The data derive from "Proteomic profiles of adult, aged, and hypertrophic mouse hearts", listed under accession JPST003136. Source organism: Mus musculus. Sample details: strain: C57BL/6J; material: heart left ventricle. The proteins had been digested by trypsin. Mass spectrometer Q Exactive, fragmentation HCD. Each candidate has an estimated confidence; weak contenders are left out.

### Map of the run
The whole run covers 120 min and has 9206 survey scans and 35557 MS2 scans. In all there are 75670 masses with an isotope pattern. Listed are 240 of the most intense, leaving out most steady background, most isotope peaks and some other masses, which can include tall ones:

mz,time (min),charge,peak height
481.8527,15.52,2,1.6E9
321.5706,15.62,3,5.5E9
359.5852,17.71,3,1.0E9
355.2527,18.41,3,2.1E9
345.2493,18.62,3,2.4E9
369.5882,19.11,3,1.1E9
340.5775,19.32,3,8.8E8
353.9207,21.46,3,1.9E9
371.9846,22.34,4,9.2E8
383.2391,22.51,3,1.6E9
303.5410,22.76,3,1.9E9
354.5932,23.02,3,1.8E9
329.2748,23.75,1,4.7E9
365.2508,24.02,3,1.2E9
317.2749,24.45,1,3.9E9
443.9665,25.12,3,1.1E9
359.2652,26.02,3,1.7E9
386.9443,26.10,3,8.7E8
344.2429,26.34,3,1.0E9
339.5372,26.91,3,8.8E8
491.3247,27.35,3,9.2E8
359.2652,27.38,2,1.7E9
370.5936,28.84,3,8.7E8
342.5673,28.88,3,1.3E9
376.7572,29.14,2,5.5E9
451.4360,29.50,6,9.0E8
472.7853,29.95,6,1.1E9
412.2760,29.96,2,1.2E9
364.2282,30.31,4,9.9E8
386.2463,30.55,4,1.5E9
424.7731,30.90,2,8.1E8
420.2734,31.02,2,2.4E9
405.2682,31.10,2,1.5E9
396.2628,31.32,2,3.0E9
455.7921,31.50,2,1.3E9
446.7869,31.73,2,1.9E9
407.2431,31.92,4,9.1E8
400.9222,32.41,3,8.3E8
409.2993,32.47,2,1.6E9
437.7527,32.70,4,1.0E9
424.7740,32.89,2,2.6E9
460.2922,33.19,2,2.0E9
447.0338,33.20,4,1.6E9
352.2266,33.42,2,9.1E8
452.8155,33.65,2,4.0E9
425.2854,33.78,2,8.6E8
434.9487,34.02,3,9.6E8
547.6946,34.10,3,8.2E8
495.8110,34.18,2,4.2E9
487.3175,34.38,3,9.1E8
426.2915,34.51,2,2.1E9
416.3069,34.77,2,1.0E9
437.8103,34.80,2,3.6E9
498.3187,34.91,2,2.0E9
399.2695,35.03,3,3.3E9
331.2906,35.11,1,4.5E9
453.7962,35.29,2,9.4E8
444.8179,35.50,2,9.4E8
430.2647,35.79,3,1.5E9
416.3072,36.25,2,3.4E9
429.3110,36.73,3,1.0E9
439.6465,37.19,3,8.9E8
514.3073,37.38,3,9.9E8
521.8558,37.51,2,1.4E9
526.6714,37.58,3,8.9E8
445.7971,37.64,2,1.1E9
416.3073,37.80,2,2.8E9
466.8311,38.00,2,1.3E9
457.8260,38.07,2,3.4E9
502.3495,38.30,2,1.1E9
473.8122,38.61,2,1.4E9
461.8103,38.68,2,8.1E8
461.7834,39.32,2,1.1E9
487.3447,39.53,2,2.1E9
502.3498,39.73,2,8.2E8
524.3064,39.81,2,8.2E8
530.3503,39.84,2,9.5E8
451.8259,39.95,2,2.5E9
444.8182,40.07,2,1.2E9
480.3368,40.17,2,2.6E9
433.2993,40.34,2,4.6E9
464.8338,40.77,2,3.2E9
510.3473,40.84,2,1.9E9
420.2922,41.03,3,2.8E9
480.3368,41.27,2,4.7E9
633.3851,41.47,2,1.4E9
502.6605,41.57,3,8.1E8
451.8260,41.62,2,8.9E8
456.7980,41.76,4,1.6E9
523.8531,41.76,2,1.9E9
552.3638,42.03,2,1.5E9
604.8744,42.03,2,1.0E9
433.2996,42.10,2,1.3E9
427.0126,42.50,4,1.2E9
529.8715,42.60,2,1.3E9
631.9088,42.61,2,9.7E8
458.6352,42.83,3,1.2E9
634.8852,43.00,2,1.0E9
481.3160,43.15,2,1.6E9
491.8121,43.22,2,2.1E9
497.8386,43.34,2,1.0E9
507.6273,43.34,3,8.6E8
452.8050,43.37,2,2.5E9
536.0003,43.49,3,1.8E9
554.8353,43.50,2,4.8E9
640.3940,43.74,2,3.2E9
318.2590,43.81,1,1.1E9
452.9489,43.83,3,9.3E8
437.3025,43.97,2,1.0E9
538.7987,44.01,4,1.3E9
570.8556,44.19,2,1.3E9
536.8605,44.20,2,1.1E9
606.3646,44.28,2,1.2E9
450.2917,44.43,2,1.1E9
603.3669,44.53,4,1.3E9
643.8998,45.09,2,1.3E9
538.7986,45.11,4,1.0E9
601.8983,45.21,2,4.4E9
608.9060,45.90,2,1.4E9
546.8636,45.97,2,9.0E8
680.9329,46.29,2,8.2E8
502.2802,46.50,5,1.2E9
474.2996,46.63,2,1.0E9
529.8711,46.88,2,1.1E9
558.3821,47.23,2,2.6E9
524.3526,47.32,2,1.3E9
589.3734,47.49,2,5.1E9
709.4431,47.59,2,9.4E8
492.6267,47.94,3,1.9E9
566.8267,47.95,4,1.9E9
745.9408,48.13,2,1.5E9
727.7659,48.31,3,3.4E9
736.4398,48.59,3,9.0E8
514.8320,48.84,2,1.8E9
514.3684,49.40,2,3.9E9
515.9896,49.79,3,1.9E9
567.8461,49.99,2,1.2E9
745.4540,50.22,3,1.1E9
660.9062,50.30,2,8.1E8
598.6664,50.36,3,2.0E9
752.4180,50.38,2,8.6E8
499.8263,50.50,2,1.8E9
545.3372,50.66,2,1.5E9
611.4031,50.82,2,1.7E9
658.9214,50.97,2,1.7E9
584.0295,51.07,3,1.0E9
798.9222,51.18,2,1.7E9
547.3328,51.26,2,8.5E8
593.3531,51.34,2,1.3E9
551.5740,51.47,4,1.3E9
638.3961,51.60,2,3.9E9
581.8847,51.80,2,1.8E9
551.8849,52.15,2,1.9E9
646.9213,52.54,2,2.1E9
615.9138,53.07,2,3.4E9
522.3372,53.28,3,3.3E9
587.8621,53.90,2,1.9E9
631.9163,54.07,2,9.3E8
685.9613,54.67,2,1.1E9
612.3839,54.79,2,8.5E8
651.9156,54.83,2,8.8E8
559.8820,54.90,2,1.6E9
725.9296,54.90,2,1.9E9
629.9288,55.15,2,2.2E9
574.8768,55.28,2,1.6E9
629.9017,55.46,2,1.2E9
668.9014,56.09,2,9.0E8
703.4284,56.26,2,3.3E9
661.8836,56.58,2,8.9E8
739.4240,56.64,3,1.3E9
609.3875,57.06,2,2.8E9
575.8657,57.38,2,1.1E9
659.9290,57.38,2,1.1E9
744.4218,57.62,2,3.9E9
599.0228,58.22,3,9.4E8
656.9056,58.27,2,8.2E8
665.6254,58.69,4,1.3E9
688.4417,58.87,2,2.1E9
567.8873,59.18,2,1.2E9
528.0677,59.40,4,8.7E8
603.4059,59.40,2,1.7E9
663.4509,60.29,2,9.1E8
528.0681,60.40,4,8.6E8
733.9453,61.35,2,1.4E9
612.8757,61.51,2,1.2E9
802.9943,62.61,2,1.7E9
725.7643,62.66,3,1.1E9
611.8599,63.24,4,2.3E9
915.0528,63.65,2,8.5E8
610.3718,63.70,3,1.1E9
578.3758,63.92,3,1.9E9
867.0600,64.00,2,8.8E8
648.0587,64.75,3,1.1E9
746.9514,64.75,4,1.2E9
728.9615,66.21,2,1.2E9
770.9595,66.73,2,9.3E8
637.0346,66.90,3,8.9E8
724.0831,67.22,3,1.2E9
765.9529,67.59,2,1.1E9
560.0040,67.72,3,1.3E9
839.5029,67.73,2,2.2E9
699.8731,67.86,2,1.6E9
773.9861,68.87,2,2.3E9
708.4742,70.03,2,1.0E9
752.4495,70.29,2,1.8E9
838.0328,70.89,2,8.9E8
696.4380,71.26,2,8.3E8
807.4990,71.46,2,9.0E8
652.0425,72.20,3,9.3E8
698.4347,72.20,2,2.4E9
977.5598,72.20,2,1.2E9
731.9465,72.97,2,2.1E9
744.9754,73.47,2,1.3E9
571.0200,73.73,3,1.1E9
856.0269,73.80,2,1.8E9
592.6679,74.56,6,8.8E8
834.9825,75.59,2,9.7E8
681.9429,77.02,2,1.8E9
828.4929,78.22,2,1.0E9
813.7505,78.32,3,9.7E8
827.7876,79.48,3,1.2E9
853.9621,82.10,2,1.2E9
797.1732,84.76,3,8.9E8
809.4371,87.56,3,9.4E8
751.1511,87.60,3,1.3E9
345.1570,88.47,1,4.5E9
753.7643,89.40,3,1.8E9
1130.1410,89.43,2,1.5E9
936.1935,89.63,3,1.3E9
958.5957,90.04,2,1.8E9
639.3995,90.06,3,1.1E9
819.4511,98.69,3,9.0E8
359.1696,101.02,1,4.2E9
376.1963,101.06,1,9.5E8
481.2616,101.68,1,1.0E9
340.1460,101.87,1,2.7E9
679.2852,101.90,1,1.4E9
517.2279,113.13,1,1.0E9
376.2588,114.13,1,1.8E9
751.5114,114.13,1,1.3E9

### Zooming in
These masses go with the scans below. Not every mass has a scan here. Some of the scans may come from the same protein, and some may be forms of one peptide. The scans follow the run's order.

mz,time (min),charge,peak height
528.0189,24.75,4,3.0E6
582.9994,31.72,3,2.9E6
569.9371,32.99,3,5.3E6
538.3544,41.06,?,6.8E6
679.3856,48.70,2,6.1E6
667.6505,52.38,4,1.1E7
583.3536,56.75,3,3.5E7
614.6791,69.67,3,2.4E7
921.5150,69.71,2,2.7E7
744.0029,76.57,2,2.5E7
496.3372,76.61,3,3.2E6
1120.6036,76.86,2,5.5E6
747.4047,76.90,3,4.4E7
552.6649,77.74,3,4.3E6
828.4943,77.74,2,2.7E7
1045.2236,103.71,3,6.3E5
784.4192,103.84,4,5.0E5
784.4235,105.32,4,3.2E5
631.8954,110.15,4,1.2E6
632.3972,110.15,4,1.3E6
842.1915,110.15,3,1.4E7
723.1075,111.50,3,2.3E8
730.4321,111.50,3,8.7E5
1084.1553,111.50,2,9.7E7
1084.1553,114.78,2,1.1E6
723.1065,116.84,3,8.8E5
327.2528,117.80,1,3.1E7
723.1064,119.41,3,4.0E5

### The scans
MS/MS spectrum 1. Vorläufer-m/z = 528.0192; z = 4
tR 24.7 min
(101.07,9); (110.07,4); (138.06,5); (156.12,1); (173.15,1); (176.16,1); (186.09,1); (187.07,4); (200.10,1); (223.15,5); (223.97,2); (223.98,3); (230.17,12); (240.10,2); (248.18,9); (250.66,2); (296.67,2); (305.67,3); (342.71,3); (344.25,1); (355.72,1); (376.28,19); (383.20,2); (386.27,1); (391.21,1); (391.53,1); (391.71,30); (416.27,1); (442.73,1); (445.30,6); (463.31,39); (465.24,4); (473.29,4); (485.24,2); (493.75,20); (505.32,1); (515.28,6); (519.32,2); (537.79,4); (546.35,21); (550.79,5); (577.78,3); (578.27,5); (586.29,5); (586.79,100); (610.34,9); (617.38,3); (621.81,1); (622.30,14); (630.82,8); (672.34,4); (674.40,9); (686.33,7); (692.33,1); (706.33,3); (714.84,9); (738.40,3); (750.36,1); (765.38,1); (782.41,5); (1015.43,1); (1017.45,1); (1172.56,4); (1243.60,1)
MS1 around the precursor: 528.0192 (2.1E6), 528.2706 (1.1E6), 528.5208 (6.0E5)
Interpreted peaks: 376.28 = y1+, 463.31 = y2+, 610.34 = y3+, 305.67 = y3++, 738.40 = y5+, 386.27 = b1+, 782.41 = b5+, 391.71 = b5++, 465.24 = b6++, 493.75 = b7++, 1172.56 = b9+, 586.79 = b9++, 391.53 = b9+++, 1243.60 = b10+, 622.30 = b10++, 686.33 = b11++, 714.84 = b12++, 750.36 = b13++, 445.30 = y2-H2O+, 223.15 = y2-H2O++, 546.35 = y3-CH4SO+, 296.67 = y3-H2O++, 617.38 = y4-CH4SO+, 674.40 = y5-CH4SO+, 505.32 = b2-H2O+, 765.38 = b5-NH3+, 383.20 = b5-NH3++, 485.24 = b7-NH3++, 577.78 = b9-H2O++, 578.27 = b9-NH3++, 706.33 = b12-NH3++, 186.09 = internal-QG, 187.07 = internal-AD, 200.10 = internal-AQ, 101.07 = imm. Q, 110.07 = imm. H, 230.17 = cleaved tag
Hits:
1. [TMT6plex]-RHSGDFGADAQGAM[Oxidation]SK[TMT6plex] - secure
From: Myoglobin (Mb, P04247)

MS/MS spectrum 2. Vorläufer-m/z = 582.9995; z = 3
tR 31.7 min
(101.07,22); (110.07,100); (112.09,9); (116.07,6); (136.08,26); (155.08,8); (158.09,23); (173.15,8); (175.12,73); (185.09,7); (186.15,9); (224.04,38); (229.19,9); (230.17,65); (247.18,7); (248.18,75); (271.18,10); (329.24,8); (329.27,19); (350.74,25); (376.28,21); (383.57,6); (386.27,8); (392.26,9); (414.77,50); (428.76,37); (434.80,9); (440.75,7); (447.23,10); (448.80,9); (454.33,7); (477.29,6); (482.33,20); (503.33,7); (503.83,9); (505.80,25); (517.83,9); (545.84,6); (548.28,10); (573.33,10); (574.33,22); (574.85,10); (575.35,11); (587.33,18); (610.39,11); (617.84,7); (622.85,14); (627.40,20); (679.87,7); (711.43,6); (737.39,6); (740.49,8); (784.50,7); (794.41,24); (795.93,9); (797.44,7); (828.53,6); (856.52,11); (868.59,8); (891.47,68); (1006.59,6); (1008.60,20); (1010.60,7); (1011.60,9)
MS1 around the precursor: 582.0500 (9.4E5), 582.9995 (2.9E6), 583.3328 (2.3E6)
Interpreted peaks: 175.12 = y1+, 574.33 = y5+, 737.39 = y6+, 794.41 = y7+, 891.47 = y8+, 386.27 = b1+, 856.52 = b5+, 428.76 = b5++, 477.29 = b6++, 1010.60 = b7+, 505.80 = b7++, 587.33 = b8++, 622.85 = b9++, 679.87 = b10++, 158.09 = y1-NH3+, 271.18 = y2-NH3+, 482.33 = b2-NH3+, 610.39 = b3-NH3+, 711.43 = b4-NH3+, 828.53 = a5+, 101.07 = imm. Q, 112.09 = imm. R-NH3, 136.08 = imm. Y, 230.17 = cleaved tag
Hits:
1. [TMT6plex]-RIQTQPGYANTLR - secure
From: Solute carrier family 25 member 3 (Slc25a3, Q8VEM8)

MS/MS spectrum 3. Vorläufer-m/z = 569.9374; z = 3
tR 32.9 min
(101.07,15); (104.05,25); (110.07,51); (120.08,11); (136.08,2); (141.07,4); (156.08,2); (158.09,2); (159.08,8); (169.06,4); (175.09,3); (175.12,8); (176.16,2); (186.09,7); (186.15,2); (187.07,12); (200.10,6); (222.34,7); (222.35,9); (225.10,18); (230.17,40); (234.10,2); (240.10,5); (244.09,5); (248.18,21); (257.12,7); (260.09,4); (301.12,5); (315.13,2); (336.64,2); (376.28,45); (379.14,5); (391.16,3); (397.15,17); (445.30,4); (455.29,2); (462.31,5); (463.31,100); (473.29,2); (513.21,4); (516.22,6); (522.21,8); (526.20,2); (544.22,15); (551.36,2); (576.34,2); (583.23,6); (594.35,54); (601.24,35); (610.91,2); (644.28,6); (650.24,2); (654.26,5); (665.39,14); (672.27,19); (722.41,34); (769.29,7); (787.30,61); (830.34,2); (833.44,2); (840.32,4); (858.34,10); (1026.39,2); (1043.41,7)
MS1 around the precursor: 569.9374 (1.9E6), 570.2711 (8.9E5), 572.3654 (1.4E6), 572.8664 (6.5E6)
Interpreted peaks: 376.28 = y1+, 463.31 = y2+, 594.35 = y3+, 665.39 = y4+, 722.41 = y5+, 225.10 = b2+, 397.15 = b4+, 544.22 = b5+, 601.24 = b6+, 301.12 = b6++, 672.27 = b7+, 336.64 = b7++, 787.30 = b8+, 858.34 = b9+, 1043.41 = b11+, 522.21 = b11++, 445.30 = y2-H2O+, 576.34 = y3-H2O+, 833.44 = y6-NH3+, 379.14 = b4-H2O+, 526.20 = b5-H2O+, 583.23 = b6-H2O+, 654.26 = b7-H2O+, 769.29 = b8-H2O+, 840.32 = b9-H2O+, 1026.39 = b11-NH3+, 513.21 = b11-H2O++, 516.22 = a5+, 644.28 = a7+, 830.34 = a9+, 158.09 = internal-QG-CO, 159.08 = internal-AD-CO, 186.09 = internal-QG, 187.07 = internal-AD, 200.10 = internal-AQ, 244.09 = internal-GAD, 257.12 = internal-AQG, 260.09 = internal-SGD, 315.13 = internal-DAQ, 391.16 = internal-DFGA, 101.07 = imm. Q, 104.05 = imm. M, 110.07 = imm. H, 120.08 = imm. F, 230.17 = cleaved tag
Hits:
1. HSGDFGADAQGAMSK[TMT6plex] - secure
From: Myoglobin (Mb, P04247)

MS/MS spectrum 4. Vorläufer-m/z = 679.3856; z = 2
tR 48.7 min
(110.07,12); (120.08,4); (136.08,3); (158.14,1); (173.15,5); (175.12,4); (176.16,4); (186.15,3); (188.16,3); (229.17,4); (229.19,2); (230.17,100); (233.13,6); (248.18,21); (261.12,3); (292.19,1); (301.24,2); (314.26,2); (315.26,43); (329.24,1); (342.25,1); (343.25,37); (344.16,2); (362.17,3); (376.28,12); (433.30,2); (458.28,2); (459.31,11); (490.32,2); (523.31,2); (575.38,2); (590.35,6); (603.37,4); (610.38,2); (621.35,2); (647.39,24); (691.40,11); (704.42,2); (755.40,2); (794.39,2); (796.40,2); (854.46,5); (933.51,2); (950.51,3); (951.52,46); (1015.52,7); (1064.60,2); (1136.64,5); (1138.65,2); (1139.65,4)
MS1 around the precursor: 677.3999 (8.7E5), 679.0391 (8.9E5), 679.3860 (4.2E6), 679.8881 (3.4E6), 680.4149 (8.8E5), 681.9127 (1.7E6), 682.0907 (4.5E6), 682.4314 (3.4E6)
Interpreted peaks: 376.28 = y1+, 523.31 = y2+, 755.40 = y4+, 1015.52 = y6+, 343.25 = b1+, 603.37 = b3+, 704.42 = b4+, 459.31 = y2-CH4SO+, 590.35 = y3-CH4SO+, 691.40 = y4-CH4SO+, 854.46 = y5-CH4SO+, 951.52 = y6-CH4SO+, 315.26 = a1+, 575.38 = a3+, 647.39 = precursor-CH4SO++, 344.16 = internal-PYT-H2O, 362.17 = internal-PYT, 136.08 = imm. Y, 230.17 = cleaved tag
Hits:
1. [TMT6plex]-IPYTMM[Oxidation]K[TMT6plex] - probable
2. [TMT6plex]-IPYTM[Oxidation]MK[TMT6plex] - outside chance
From: Solute carrier family 25 member 3 (Slc25a3, Q8VEM8)

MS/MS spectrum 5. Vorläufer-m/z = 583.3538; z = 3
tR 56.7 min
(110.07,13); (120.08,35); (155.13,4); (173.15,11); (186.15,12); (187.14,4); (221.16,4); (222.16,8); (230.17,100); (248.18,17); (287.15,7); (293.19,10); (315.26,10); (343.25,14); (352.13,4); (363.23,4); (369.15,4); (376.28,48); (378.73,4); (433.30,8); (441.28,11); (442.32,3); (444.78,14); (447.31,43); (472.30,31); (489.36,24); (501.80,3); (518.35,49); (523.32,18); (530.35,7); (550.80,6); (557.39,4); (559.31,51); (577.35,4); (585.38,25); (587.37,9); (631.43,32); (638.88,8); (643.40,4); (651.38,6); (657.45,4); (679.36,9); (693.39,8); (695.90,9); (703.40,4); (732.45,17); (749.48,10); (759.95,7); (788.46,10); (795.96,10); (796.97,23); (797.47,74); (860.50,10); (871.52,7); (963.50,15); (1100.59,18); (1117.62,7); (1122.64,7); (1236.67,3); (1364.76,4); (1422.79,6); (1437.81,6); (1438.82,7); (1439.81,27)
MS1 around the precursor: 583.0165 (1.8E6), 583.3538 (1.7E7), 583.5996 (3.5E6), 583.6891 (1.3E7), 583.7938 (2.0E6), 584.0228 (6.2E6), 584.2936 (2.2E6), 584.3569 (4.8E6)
Interpreted peaks: 376.28 = y1+, 447.31 = y2+, 518.35 = y3+, 631.43 = y4+, 860.50 = y6+, 638.88 = y9++, 703.40 = y10++, 343.25 = b1+, 472.30 = b2+, 585.38 = b3+, 732.45 = b4+, 444.78 = b5++, 501.80 = b6++, 1117.62 = b7+, 559.31 = b7++, 651.38 = b9++, 871.52 = b5-NH3+, 1100.59 = b7-NH3+, 550.80 = b7-NH3++, 315.26 = a1+, 557.39 = a3+, 577.35 = precursor-H2O+++, 120.08 = imm. F, 230.17 = cleaved tag
Hits:
1. [TMT6plex]-LELFRNDIAAK[TMT6plex] - secure
From: Myoglobin (Mb, P04247)

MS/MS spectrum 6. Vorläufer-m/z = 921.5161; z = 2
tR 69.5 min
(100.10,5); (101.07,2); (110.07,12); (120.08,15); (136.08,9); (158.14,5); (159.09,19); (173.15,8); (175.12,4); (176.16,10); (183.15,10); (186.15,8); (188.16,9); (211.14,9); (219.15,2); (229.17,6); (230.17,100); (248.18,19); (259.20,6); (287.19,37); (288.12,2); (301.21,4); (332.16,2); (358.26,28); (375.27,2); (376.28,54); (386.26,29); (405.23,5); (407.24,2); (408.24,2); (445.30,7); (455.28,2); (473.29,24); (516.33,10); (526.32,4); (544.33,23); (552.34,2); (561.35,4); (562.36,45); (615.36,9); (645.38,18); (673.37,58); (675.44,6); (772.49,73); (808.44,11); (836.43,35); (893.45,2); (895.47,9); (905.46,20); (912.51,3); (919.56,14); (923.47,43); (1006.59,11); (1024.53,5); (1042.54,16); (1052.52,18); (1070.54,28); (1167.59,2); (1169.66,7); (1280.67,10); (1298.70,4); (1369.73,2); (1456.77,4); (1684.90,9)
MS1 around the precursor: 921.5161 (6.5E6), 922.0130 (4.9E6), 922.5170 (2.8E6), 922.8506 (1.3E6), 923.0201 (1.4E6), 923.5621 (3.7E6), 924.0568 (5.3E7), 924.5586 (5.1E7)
Interpreted peaks: 376.28 = y1+, 562.36 = y2+, 675.44 = y3+, 772.49 = y4+, 919.56 = y5+, 1006.59 = y6+, 1169.66 = y7+, 1298.70 = y8+, 1369.73 = y9+, 1456.77 = y10+, 287.19 = b1+, 386.26 = b2+, 473.29 = b3+, 544.33 = b4+, 673.37 = b5+, 836.43 = b6+, 923.47 = b7+, 1070.54 = b8+, 1167.59 = b9+, 1280.67 = b10+, 455.28 = b3-H2O+, 526.32 = b4-H2O+, 905.46 = b7-H2O+, 1052.52 = b8-H2O+, 259.20 = a1+, 358.26 = a2+, 445.30 = a3+, 516.33 = a4+, 645.38 = a5+, 808.44 = a6+, 895.47 = a7+, 1042.54 = a8+, 912.51 = precursor-H2O++, 183.15 = internal-PL-CO, 211.14 = internal-PL, 288.12 = internal-SAE, 332.16 = internal-SFP, 120.08 = imm. F, 136.08 = imm. Y, 159.09 = imm. W, 230.17 = cleaved tag
Hits:
1. [TMT6plex]-GVSAEYSFPLWK[TMT6plex] - secure
From: Sorting and assembly machinery component 50 homolog (Samm50, Q8BGH2)

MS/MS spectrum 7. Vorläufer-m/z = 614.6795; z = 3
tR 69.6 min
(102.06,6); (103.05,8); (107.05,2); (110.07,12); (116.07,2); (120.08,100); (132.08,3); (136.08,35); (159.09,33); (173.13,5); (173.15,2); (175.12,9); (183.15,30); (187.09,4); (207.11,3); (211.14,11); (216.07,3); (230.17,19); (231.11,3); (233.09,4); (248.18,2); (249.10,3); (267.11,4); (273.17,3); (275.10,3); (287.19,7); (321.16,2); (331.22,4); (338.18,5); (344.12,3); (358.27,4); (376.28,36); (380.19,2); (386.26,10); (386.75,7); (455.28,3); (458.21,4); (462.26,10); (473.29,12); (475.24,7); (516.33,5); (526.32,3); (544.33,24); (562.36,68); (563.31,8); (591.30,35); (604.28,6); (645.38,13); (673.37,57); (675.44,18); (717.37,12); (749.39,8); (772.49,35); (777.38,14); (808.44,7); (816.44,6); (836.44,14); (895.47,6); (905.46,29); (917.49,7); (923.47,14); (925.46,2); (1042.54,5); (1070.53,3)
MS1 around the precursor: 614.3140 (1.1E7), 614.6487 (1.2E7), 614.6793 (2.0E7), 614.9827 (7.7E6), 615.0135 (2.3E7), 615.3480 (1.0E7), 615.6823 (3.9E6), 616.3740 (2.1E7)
Same neutral mass as scan 6, in a different charge state and at about the same time. The peaks in common include that scan's b5+, b6+, b7+, b8+, y1+, y2+, y3+ and y4+.
Interpreted peaks: 376.28 = y1+, 562.36 = y2+, 675.44 = y3+, 772.49 = y4+, 386.75 = y4++, 287.19 = b1+, 386.26 = b2+, 473.29 = b3+, 544.33 = b4+, 673.37 = b5+, 836.44 = b6+, 923.47 = b7+, 1070.53 = b8+, 273.17 = y2-NH3++, 455.28 = b3-H2O+, 526.32 = b4-H2O+, 905.46 = b7-H2O+, 358.27 = a2+, 516.33 = a4+, 645.38 = a5+, 808.44 = a6+, 895.47 = a7+, 1042.54 = a8+, 183.15 = internal-PL-CO, 211.14 = internal-PL, 102.06 = imm. E, 120.08 = imm. F, 136.08 = imm. Y, 159.09 = imm. W, 230.17 = cleaved tag
Hits:
1. [TMT6plex]-GVSAEYSFPLWK[TMT6plex] - secure
From: Sorting and assembly machinery component 50 homolog (Samm50, Q8BGH2)
Probably co-isolated: [TMT6plex]-TMEWFTVLEHYR [z=3] - 175.12 = y1+, 338.18 = y2+, 462.26 = b2+, 475.24 = y3+, 591.30 = b3+, 604.28 = y4+, 717.37 = y5+, 777.38 = b4+, 816.44 = y6+, 917.49 = y7+

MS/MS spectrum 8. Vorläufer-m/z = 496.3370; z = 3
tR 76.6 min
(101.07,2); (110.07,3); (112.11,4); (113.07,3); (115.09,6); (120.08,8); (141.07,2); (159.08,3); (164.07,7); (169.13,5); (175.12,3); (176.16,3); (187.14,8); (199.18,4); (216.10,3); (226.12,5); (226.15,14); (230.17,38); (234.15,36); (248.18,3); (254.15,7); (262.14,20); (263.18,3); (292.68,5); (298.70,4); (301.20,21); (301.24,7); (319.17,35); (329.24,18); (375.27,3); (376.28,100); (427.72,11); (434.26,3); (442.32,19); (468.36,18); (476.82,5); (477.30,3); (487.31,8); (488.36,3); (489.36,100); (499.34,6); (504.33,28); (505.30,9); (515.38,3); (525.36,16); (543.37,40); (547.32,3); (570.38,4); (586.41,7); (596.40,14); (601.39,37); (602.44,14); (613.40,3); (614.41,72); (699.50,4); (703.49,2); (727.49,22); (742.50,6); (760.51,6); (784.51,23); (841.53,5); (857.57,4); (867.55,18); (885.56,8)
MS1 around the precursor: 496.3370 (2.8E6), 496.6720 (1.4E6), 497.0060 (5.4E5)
Interpreted peaks: 376.28 = y1+, 489.36 = y2+, 602.44 = y3+, 703.49 = y4+, 760.51 = y5+, 329.24 = b1+, 442.32 = b2+, 543.37 = b3+, 614.41 = b4+, 727.49 = b5+, 784.51 = b6+, 885.56 = b7+, 742.50 = y5-H2O+, 525.36 = b3-H2O+, 596.40 = b4-H2O+, 867.55 = b7-H2O+, 301.24 = a1+, 515.38 = a3+, 586.41 = a4+, 699.50 = a5+, 857.57 = a7+, 141.07 = internal-GT-H2O, 159.08 = internal-GT, 230.17 = cleaved tag
Hits:
1. [TMT6plex]-VLTALGTILK[TMT6plex] - secure
From: Myoglobin (Mb, P04247)

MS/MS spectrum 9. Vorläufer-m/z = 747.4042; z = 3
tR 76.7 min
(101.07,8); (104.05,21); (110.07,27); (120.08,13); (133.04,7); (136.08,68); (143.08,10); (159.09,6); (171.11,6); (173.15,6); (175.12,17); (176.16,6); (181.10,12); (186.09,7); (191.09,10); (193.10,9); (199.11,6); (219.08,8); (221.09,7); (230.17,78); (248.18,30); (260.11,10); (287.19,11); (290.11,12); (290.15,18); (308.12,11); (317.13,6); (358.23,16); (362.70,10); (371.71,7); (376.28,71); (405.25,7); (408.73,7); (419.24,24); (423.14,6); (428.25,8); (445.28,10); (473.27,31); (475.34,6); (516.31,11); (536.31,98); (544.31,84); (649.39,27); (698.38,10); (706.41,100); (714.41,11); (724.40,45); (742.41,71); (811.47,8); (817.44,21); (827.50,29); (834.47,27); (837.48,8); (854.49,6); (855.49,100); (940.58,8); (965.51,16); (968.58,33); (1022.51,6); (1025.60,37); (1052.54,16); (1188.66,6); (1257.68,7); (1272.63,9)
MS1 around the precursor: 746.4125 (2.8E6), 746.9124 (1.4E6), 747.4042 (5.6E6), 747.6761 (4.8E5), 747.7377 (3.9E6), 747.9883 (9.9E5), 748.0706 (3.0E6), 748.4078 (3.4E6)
Interpreted peaks: 376.28 = y1+, 536.31 = y2+, 649.39 = y3+, 706.41 = y4+, 834.47 = y5+, 965.51 = y6+, 1052.54 = y7+, 1272.63 = y9+, 287.19 = b1+, 473.27 = b2+, 544.31 = b3+, 742.41 = b5+, 855.49 = b6+, 968.58 = b7+, 1025.60 = b8+, 1188.66 = b9+, 817.44 = y5-NH3+, 724.40 = b5-H2O+, 837.48 = b6-H2O+, 1257.68 = b10-H2O+, 445.28 = a2+, 516.31 = a3+, 714.41 = a5+, 827.50 = a6+, 940.58 = a7+, 171.11 = internal-IG, 181.10 = internal-PT-H2O, 186.09 = internal-QG, 191.09 = internal-SM-CO, 193.10 = internal-GY-CO, 199.11 = internal-PT, 219.08 = internal-SM, 221.09 = internal-GY, 260.11 = internal-MQ, 290.11 = internal-GYS-H2O, 308.12 = internal-GYS, 317.13 = internal-MQG, 101.07 = imm. Q, 104.05 = imm. M, 133.04 = imm. C(cam), 136.08 = imm. Y, 159.09 = imm. W, 230.17 = cleaved tag
Hits:
1. [TMT6plex]-GWAPTLIGYSMQGLC[Carbamidomethyl]K[TMT6plex] - secure
From: Solute carrier family 25 member 3 (Slc25a3, Q8VEM8)

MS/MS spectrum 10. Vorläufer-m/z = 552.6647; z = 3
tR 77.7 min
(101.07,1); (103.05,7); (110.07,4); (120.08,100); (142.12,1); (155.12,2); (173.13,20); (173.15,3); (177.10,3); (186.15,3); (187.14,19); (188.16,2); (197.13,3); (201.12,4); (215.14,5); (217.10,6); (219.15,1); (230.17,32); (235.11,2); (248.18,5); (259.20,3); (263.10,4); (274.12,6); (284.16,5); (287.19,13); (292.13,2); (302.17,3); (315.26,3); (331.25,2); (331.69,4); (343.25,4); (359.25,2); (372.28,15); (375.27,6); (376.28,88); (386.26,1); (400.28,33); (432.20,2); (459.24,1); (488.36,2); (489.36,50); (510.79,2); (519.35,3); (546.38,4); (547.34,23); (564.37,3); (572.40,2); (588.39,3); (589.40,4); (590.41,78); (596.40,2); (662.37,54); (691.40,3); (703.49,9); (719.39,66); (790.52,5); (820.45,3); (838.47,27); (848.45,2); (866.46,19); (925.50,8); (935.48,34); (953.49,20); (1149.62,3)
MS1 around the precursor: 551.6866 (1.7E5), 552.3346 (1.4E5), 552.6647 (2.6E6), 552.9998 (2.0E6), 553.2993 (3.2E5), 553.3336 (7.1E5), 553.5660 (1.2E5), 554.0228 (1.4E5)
Interpreted peaks: 376.28 = y1+, 489.36 = y2+, 590.41 = y3+, 703.49 = y4+, 790.52 = y5+, 287.19 = b1+, 400.28 = b2+, 547.34 = b3+, 662.37 = b4+, 719.39 = b5+, 866.46 = b6+, 953.49 = b7+, 359.25 = y1-NH3+, 572.40 = y3-H2O+, 848.45 = b6-H2O+, 935.48 = b7-H2O+, 1149.62 = b9-H2O+, 259.20 = a1+, 372.28 = a2+, 519.35 = a3+, 691.40 = a5+, 838.47 = a6+, 925.50 = a7+, 173.13 = internal-SI-CO, 187.14 = internal-IT-CO, 197.13 = internal-IT-H2O, 201.12 = internal-SI, 215.14 = internal-IT, 217.10 = internal-FS-H2O, 235.11 = internal-FS, 263.10 = internal-FN[Deamidated], 274.12 = internal-GFS-H2O, 284.16 = internal-SIT-H2O, 292.13 = internal-GFS, 302.17 = internal-SIT, 120.08 = imm. F, 230.17 = cleaved tag
Hits:
1. [TMT6plex]-GIFN[Deamidated]GFSITLK[TMT6plex] - secure
From: Solute carrier family 25 member 3 (Slc25a3, Q8VEM8)

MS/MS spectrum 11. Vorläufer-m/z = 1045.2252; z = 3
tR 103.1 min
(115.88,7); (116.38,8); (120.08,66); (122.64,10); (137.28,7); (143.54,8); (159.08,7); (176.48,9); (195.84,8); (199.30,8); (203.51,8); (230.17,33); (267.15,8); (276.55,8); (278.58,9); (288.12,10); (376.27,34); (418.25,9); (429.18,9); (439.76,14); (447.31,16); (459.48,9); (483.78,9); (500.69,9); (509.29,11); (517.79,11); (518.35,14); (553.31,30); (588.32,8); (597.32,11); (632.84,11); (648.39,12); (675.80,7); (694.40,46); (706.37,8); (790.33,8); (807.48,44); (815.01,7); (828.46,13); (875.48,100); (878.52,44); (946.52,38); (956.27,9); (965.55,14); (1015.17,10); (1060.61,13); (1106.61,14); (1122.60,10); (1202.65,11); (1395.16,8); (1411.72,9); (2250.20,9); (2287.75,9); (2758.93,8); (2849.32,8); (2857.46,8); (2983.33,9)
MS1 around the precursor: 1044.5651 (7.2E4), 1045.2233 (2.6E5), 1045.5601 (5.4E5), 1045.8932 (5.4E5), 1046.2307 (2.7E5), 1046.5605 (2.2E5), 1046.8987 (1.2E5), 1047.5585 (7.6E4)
Interpreted peaks: 376.27 = y1+, 447.31 = y2+, 518.35 = y3+, 875.48 = y6+, 946.52 = y7+, 418.25 = b2+, 694.40 = b4+, 807.48 = b5+, 878.52 = b6+, 965.55 = b7+, 159.08 = internal-AS, 288.12 = internal-SAE, 429.18 = internal-APME, 120.08 = imm. F, 230.17 = cleaved tag
Hits:
1. [TMT6plex]-TSLYLASSASAEFFADIALAPMEAAK[TMT6plex] - probable
From: Solute carrier family 25 member 3 (Slc25a3, Q8VEM8)

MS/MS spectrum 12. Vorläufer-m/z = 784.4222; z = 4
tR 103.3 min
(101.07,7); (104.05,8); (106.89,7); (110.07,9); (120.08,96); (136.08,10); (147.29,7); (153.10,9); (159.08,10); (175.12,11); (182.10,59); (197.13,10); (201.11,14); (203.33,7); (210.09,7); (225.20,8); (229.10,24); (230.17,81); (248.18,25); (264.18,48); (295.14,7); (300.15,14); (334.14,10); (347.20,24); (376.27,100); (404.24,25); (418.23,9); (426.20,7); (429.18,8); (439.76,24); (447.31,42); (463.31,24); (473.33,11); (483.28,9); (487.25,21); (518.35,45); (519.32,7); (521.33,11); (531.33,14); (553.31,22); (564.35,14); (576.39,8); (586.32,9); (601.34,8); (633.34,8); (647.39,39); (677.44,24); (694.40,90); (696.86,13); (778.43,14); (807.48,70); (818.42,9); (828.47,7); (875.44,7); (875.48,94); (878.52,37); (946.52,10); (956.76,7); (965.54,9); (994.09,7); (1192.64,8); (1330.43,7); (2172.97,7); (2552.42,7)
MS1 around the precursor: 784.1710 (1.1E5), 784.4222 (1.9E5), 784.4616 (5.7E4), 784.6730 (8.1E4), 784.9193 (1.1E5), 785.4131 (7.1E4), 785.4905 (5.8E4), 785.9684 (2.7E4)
Interpreted peaks: 376.27 = y1+, 447.31 = y2+, 518.35 = y3+, 647.39 = y4+, 778.43 = y5+, 875.48 = y6+, 946.52 = y7+, 531.33 = b3+, 694.40 = b4+, 807.48 = b5+, 878.52 = b6+, 965.54 = b7+, 1192.64 = b10-H2O+, 159.08 = internal-AS, 201.11 = internal-PM-CO, 229.10 = internal-PM, 295.14 = internal-FF, 300.15 = internal-ADI, 334.14 = internal-FAD, 429.18 = internal-APME, 104.05 = imm. M, 120.08 = imm. F, 136.08 = imm. Y, 230.17 = cleaved tag
Hits:
1. [TMT6plex]-TSLYLASSASAEFFADIALAPMEAAK[TMT6plex] selected as M+1 - probable
From: Solute carrier family 25 member 3 (Slc25a3, Q8VEM8)

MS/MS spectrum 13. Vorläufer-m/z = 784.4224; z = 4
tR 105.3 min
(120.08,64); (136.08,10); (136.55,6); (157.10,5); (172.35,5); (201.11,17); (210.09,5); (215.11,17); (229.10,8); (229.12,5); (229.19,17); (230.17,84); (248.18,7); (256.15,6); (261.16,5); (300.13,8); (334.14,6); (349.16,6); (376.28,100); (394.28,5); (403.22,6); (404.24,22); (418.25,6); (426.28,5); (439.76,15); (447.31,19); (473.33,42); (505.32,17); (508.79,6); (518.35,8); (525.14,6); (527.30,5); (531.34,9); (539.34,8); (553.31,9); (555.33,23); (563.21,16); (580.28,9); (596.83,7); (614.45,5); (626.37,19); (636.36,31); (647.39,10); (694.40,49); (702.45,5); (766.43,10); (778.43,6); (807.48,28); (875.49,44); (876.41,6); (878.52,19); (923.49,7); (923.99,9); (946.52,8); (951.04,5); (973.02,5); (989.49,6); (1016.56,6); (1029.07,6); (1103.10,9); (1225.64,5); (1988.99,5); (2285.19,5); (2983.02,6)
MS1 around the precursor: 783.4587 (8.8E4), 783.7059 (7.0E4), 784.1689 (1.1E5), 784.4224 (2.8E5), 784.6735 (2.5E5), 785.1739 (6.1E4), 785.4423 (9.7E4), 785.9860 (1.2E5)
Interpreted peaks: 376.28 = y1+, 447.31 = y2+, 518.35 = y3+, 647.39 = y4+, 778.43 = y5+, 875.49 = y6+, 946.52 = y7+, 418.25 = b2+, 531.34 = b3+, 694.40 = b4+, 807.48 = b5+, 878.52 = b6+, 201.11 = internal-PM-CO, 229.10 = internal-PM, 229.12 = internal-DI, 334.14 = internal-FAD, 120.08 = imm. F, 136.08 = imm. Y, 230.17 = cleaved tag
Hits:
1. [TMT6plex]-TSLYLASSASAEFFADIALAPMEAAK[TMT6plex] selected as M+1 - probable
From: Solute carrier family 25 member 3 (Slc25a3, Q8VEM8)

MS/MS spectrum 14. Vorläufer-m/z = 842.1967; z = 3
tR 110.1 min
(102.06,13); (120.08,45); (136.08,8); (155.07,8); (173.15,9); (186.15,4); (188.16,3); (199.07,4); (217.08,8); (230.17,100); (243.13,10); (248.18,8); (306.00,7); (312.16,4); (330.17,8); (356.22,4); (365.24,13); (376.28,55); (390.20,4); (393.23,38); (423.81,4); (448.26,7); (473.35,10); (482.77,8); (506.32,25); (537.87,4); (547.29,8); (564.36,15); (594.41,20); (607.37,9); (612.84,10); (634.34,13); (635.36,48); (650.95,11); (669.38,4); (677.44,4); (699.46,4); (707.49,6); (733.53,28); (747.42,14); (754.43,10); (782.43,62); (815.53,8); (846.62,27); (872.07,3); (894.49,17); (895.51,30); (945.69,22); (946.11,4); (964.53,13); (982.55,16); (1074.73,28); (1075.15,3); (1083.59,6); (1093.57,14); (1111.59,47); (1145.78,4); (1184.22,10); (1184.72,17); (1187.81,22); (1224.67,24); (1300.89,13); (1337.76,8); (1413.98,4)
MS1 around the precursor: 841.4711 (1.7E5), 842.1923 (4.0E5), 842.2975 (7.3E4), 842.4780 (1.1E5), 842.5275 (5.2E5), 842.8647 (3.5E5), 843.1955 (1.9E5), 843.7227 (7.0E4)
Interpreted peaks: 376.28 = y1+, 733.53 = y2+, 846.62 = y3+, 423.81 = y3++, 945.69 = y4+, 473.35 = y4++, 1074.73 = y5+, 537.87 = y5++, 1187.81 = y6+, 594.41 = y6++, 1300.89 = y7+, 650.95 = y7++, 1413.98 = y8+, 707.49 = y8++, 815.53 = y10++, 872.07 = y11++, 393.23 = b1+, 506.32 = b2+, 635.36 = b3+, 782.43 = b4+, 895.51 = b5+, 982.55 = b6+, 1111.59 = b7+, 1224.67 = b8+, 1337.76 = b9+, 1075.15 = b14++, 964.53 = b6-H2O+, 1093.57 = b7-H2O+, 365.24 = a1+, 607.37 = a3+, 754.43 = a4+, 1083.59 = a7+, 199.07 = internal-SE-H2O, 217.08 = internal-SE, 243.13 = internal-LE, 312.16 = internal-ISE-H2O, 330.17 = internal-ISE, 356.22 = internal-EII, 390.20 = internal-LEF, 699.46 = internal-EVLK[TMT6plex], 102.06 = imm. E, 120.08 = imm. F, 136.08 = imm. Y, 230.17 = cleaved tag
Hits:
1. [TMT6plex]-YLEFISEIIIEVLK[TMT6plex]K[TMT6plex] - secure
From: Myoglobin (Mb, P04247)

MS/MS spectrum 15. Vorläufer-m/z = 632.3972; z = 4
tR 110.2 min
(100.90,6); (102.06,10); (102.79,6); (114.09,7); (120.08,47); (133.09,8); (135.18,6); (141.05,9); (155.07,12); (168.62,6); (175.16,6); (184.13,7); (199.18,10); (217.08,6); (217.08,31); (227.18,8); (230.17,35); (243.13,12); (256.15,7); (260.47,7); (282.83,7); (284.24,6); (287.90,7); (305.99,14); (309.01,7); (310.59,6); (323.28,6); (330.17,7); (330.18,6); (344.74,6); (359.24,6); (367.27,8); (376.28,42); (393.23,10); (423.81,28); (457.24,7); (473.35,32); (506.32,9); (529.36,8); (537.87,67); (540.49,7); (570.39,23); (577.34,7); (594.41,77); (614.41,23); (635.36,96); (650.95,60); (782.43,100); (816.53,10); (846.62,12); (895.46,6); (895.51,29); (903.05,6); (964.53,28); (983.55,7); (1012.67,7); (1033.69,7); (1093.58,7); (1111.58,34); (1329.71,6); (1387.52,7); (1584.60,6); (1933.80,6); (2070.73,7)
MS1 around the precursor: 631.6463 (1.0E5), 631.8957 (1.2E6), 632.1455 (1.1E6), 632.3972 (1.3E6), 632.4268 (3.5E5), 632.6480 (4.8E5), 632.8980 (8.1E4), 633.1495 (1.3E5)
Interpreted peaks: 376.28 = y1+, 367.27 = y2++, 846.62 = y3+, 423.81 = y3++, 473.35 = y4++, 537.87 = y5++, 594.41 = y6++, 650.95 = y7++, 393.23 = b1+, 506.32 = b2+, 635.36 = b3+, 782.43 = b4+, 895.51 = b5+, 1111.58 = b7+, 964.53 = b6-H2O+, 1093.58 = b7-H2O+, 199.18 = internal-II-CO, 217.08 = internal-SE, 227.18 = internal-II, 243.13 = internal-LE, 330.17 = internal-ISE, 102.06 = imm. E, 120.08 = imm. F, 230.17 = cleaved tag
Hits:
1. [TMT6plex]-YLEFISEIIIEVLK[TMT6plex]K[TMT6plex] selected as M+2 - secure
From: Myoglobin (Mb, P04247)

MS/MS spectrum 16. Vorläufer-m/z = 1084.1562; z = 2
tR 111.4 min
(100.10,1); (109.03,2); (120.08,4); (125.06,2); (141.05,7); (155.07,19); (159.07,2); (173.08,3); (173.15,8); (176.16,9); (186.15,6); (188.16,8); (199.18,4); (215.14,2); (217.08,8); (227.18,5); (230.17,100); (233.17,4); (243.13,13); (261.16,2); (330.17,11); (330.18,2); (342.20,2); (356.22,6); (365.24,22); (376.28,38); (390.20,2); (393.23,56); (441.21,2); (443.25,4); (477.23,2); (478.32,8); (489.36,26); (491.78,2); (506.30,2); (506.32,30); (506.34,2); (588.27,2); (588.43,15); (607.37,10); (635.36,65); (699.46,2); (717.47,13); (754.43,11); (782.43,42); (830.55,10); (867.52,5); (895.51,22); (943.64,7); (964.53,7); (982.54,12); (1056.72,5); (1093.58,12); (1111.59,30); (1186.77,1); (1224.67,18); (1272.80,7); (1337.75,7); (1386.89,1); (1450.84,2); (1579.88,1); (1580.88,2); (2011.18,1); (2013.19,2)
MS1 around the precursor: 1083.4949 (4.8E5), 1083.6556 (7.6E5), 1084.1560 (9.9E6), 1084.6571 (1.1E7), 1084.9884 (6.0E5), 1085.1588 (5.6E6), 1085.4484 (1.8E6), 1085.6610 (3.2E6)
Against scan 14, the neutral mass is about 357.27 Da lighter. Recurring here: scan 14's b3+, b4+, b5+, b6+, b7+, b8+, b9+ and y1+. Shifted by that mass: scan 14's y3+ to 489.36 (y2+ here), y4+ to 588.43 (y3+ here), y5+ to 717.47 (y4+ here), y6+ to 830.55 (y5+ here), y7+ to 943.64 (y6+ here).
Interpreted peaks: 376.28 = y1+, 489.36 = y2+, 588.43 = y3+, 717.47 = y4+, 830.55 = y5+, 943.64 = y6+, 1056.72 = y7+, 1272.80 = y9+, 393.23 = b1+, 506.32 = b2+, 635.36 = b3+, 782.43 = b4+, 895.51 = b5+, 982.54 = b6+, 1111.59 = b7+, 1224.67 = b8+, 1337.75 = b9+, 1450.84 = b10+, 1579.88 = b11+, 699.46 = y4-H2O+, 964.53 = b6-H2O+, 1093.58 = b7-H2O+, 365.24 = a1+, 478.32 = a2+, 607.37 = a3+, 754.43 = a4+, 867.52 = a5+, 199.18 = internal-II-CO, 215.14 = internal-LE-CO, 217.08 = internal-SE, 227.18 = internal-II, 233.17 = internal-FI-CO, 243.13 = internal-LE, 261.16 = internal-FI, 330.17 = internal-ISE, 342.20 = internal-IEV, 356.22 = internal-EII, 390.20 = internal-LEF, 443.25 = internal-ISEI, 477.23 = internal-EFIS, 120.08 = imm. F, 230.17 = cleaved tag, 1580.88 = b11+ M+1
Hits:
1. [TMT6plex]-YLEFISEIIIEVLK[TMT6plex] - secure
From: Myoglobin (Mb, P04247)

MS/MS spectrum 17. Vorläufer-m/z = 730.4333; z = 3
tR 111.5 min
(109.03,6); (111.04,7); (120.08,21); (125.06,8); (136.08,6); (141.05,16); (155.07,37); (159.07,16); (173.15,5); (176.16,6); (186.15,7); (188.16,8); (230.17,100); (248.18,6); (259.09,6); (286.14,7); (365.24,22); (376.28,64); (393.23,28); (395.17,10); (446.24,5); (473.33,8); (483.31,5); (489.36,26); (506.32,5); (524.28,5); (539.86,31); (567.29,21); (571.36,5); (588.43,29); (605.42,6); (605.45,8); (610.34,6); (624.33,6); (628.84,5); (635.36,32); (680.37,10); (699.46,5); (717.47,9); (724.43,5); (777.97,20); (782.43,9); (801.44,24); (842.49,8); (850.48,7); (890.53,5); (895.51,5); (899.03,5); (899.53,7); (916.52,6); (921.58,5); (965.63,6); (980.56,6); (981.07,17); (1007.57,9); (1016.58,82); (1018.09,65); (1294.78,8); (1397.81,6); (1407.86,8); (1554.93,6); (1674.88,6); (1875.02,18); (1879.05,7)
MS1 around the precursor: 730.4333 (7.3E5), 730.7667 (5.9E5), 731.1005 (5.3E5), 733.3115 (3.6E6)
Relative to scan 16, the neutral mass is about 21.98 Da heavier. Recurring here: that scan's b1+, b2+, b3+, b4+, b5+, y1+, y2+ and y3+. Shifted by that mass: scan 16's y6+ to 965.63, y9+ to 1294.78.
Interpreted peaks: 376.28 = y1+, 489.36 = y2+, 588.43 = y3+, 965.63 = y6+, 483.31 = y6++, 539.86 = y7++, 1294.78 = y9+, 1407.86 = y10+, 1554.93 = y11+, 777.97 = y11++, 842.49 = y12++, 899.03 = y13++, 393.23 = b1+, 506.32 = b2+, 635.36 = b3+, 782.43 = b4+, 895.51 = b5+, 890.53 = y13-NH3++, 365.24 = a1+, 724.43 = precursor-H2O+++, 120.08 = imm. F, 136.08 = imm. Y, 230.17 = cleaved tag, 899.53 = y13++ M+1
Hits:
1. [TMT6plex]-YLEFISEIIIEVLK[TMT6plex] plus a sodium ion in place of a proton (+21.982 Da), site not determined - probable
From: Myoglobin (Mb, P04247)

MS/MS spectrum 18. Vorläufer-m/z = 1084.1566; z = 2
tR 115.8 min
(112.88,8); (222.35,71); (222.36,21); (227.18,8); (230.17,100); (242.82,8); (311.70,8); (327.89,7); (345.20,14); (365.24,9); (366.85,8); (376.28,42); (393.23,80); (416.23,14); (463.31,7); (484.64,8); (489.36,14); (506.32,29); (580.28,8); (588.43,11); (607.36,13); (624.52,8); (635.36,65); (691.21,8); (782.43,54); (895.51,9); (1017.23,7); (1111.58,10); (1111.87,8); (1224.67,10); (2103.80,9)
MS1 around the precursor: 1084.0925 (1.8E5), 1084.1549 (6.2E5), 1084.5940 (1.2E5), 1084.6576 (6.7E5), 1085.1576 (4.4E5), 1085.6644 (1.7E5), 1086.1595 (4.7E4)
The same precursor as scan 16, but 4 min later. Recurring here: that scan's b3+, b4+, b5+, b7+, b8+, y1+, y2+ and y3+.
Interpreted peaks: 376.28 = y1+, 489.36 = y2+, 588.43 = y3+, 393.23 = b1+, 506.32 = b2+, 635.36 = b3+, 782.43 = b4+, 895.51 = b5+, 1111.58 = b7+, 1224.67 = b8+, 365.24 = a1+, 607.36 = a3+, 227.18 = internal-II, 230.17 = cleaved tag
Hits:
1. [TMT6plex]-YLEFISEIIIEVLK[TMT6plex] - secure
From: Myoglobin (Mb, P04247)

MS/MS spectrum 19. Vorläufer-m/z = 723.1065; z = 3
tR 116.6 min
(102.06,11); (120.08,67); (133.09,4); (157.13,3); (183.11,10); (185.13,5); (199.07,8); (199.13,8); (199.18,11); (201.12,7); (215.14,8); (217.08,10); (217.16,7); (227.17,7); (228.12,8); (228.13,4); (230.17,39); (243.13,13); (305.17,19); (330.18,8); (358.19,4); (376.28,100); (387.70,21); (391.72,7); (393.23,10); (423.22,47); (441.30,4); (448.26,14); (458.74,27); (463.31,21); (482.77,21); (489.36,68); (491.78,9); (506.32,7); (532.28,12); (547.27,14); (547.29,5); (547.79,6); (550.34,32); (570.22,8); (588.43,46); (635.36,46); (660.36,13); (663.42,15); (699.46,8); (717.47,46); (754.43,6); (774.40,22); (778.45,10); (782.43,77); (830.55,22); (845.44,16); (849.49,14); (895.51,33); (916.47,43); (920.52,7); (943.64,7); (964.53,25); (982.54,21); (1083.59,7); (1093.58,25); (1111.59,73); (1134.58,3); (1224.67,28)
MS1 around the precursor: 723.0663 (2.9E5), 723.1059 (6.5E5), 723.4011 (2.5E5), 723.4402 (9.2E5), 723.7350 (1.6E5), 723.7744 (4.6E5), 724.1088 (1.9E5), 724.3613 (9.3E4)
Same neutral mass as scan 16, in a different charge state, but 5 min later. Shared peaks include scan 16's b7+, b8+, y1+, y2+, y3+, y4+, y5+ and y6+.
Interpreted peaks: 376.28 = y1+, 489.36 = y2+, 588.43 = y3+, 717.47 = y4+, 830.55 = y5+, 943.64 = y6+, 393.23 = b1+, 506.32 = b2+, 635.36 = b3+, 782.43 = b4+, 895.51 = b5+, 982.54 = b6+, 1111.59 = b7+, 1224.67 = b8+, 699.46 = y4-H2O+, 964.53 = b6-H2O+, 1093.58 = b7-H2O+, 754.43 = a4+, 1083.59 = a7+, 183.11 = internal-IS-H2O, 199.07 = internal-SE-H2O, 199.18 = internal-II-CO, 201.12 = internal-IS, 215.14 = internal-LE-CO, 217.08 = internal-SE, 227.17 = internal-II, 243.13 = internal-LE, 102.06 = imm. E, 120.08 = imm. F, 230.17 = cleaved tag
Hits:
1. [TMT6plex]-YLEFISEIIIEVLK[TMT6plex] - secure
From: Myoglobin (Mb, P04247)

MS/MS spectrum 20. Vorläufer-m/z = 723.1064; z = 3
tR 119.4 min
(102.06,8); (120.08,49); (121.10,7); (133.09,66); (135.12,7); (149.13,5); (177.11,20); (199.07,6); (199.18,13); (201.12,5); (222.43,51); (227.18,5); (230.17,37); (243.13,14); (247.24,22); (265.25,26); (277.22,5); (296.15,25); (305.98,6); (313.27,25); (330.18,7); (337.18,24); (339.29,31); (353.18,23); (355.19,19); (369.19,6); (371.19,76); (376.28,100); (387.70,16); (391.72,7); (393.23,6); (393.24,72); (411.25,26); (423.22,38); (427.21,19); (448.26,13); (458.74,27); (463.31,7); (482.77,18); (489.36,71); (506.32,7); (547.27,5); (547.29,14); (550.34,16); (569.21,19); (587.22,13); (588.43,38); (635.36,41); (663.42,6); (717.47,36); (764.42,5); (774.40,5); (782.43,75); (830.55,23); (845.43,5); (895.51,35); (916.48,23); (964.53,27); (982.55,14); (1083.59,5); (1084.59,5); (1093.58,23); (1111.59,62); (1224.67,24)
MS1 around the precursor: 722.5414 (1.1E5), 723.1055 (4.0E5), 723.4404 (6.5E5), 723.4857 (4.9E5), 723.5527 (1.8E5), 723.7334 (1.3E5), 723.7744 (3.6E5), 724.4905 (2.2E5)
The same precursor as scan 19, but 3 min later. The peaks in common include scan 19's b6+, b7+, b8+, y1+, y2+, y3+, y4+ and y5+.
Interpreted peaks: 376.28 = y1+, 489.36 = y2+, 588.43 = y3+, 717.47 = y4+, 830.55 = y5+, 393.23 = b1+, 506.32 = b2+, 635.36 = b3+, 782.43 = b4+, 895.51 = b5+, 982.55 = b6+, 1111.59 = b7+, 1224.67 = b8+, 764.42 = b4-H2O+, 964.53 = b6-H2O+, 1093.58 = b7-H2O+, 1083.59 = a7+, 199.18 = internal-II-CO, 201.12 = internal-IS, 227.18 = internal-II, 243.13 = internal-LE, 102.06 = imm. E, 120.08 = imm. F, 230.17 = cleaved tag, 1084.59 = a7+ M+1
Hits:
1. [TMT6plex]-YLEFISEIIIEVLK[TMT6plex] - secure
From: Myoglobin (Mb, P04247)

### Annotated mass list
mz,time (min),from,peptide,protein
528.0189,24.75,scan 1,[TMT6plex]-RHSGDFGADAQGAM[Oxidation]SK[TMT6plex],Mb
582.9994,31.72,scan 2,[TMT6plex]-RIQTQPGYANTLR,Slc25a3
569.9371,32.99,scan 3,HSGDFGADAQGAMSK[TMT6plex],Mb
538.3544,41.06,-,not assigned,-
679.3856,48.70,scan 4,[TMT6plex]-IPYTMM[Oxidation]K[TMT6plex] (site uncertain),Slc25a3
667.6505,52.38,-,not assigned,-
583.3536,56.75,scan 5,[TMT6plex]-LELFRNDIAAK[TMT6plex],Mb
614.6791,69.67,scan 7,[TMT6plex]-GVSAEYSFPLWK[TMT6plex],Samm50
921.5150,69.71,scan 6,[TMT6plex]-GVSAEYSFPLWK[TMT6plex],Samm50
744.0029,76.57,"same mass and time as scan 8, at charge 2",[TMT6plex]-VLTALGTILK[TMT6plex],Mb
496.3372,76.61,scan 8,[TMT6plex]-VLTALGTILK[TMT6plex],Mb
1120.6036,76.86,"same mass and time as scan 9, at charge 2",[TMT6plex]-GWAPTLIGYSMQGLC[Carbamidomethyl]K[TMT6plex],Slc25a3
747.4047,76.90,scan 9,[TMT6plex]-GWAPTLIGYSMQGLC[Carbamidomethyl]K[TMT6plex],Slc25a3
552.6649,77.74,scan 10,[TMT6plex]-GIFN[Deamidated]GFSITLK[TMT6plex],Slc25a3
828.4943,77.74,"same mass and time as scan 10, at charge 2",[TMT6plex]-GIFN[Deamidated]GFSITLK[TMT6plex],Slc25a3
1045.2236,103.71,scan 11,[TMT6plex]-TSLYLASSASAEFFADIALAPMEAAK[TMT6plex],Slc25a3
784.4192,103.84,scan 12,[TMT6plex]-TSLYLASSASAEFFADIALAPMEAAK[TMT6plex] selected as M+1,Slc25a3
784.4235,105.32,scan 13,[TMT6plex]-TSLYLASSASAEFFADIALAPMEAAK[TMT6plex] selected as M+1,Slc25a3
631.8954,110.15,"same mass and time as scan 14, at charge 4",[TMT6plex]-YLEFISEIIIEVLK[TMT6plex]K[TMT6plex],Mb
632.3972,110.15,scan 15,[TMT6plex]-YLEFISEIIIEVLK[TMT6plex]K[TMT6plex] selected as M+2,Mb
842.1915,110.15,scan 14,[TMT6plex]-YLEFISEIIIEVLK[TMT6plex]K[TMT6plex],Mb
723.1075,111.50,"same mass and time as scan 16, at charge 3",[TMT6plex]-YLEFISEIIIEVLK[TMT6plex],Mb
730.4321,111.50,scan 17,"[TMT6plex]-YLEFISEIIIEVLK[TMT6plex] and a sodium ion in place of a proton (+21.982 Da), position not fixed by the fragments",Mb
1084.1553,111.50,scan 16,[TMT6plex]-YLEFISEIIIEVLK[TMT6plex],Mb
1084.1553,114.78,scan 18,[TMT6plex]-YLEFISEIIIEVLK[TMT6plex],Mb
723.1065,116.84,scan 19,[TMT6plex]-YLEFISEIIIEVLK[TMT6plex],Mb
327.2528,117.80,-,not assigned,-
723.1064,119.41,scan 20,[TMT6plex]-YLEFISEIIIEVLK[TMT6plex],Mb

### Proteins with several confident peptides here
- Scans 1, 3, 5, 8, 14, 15, 16, 17, 18, 19 and 20: 6 peptides of Myoglobin (Mb, P04247). These scans cover residues 69-78, 104-134 and 136-146 of its 154 residues.
- Scans 2, 4, 9, 10, 11, 12 and 13: 5 peptides of Solute carrier family 25 member 3 (Slc25a3, Q8VEM8). These scans cover residues 97-107, 117-132, 157-182, 184-196 and 223-229 of its 357 residues.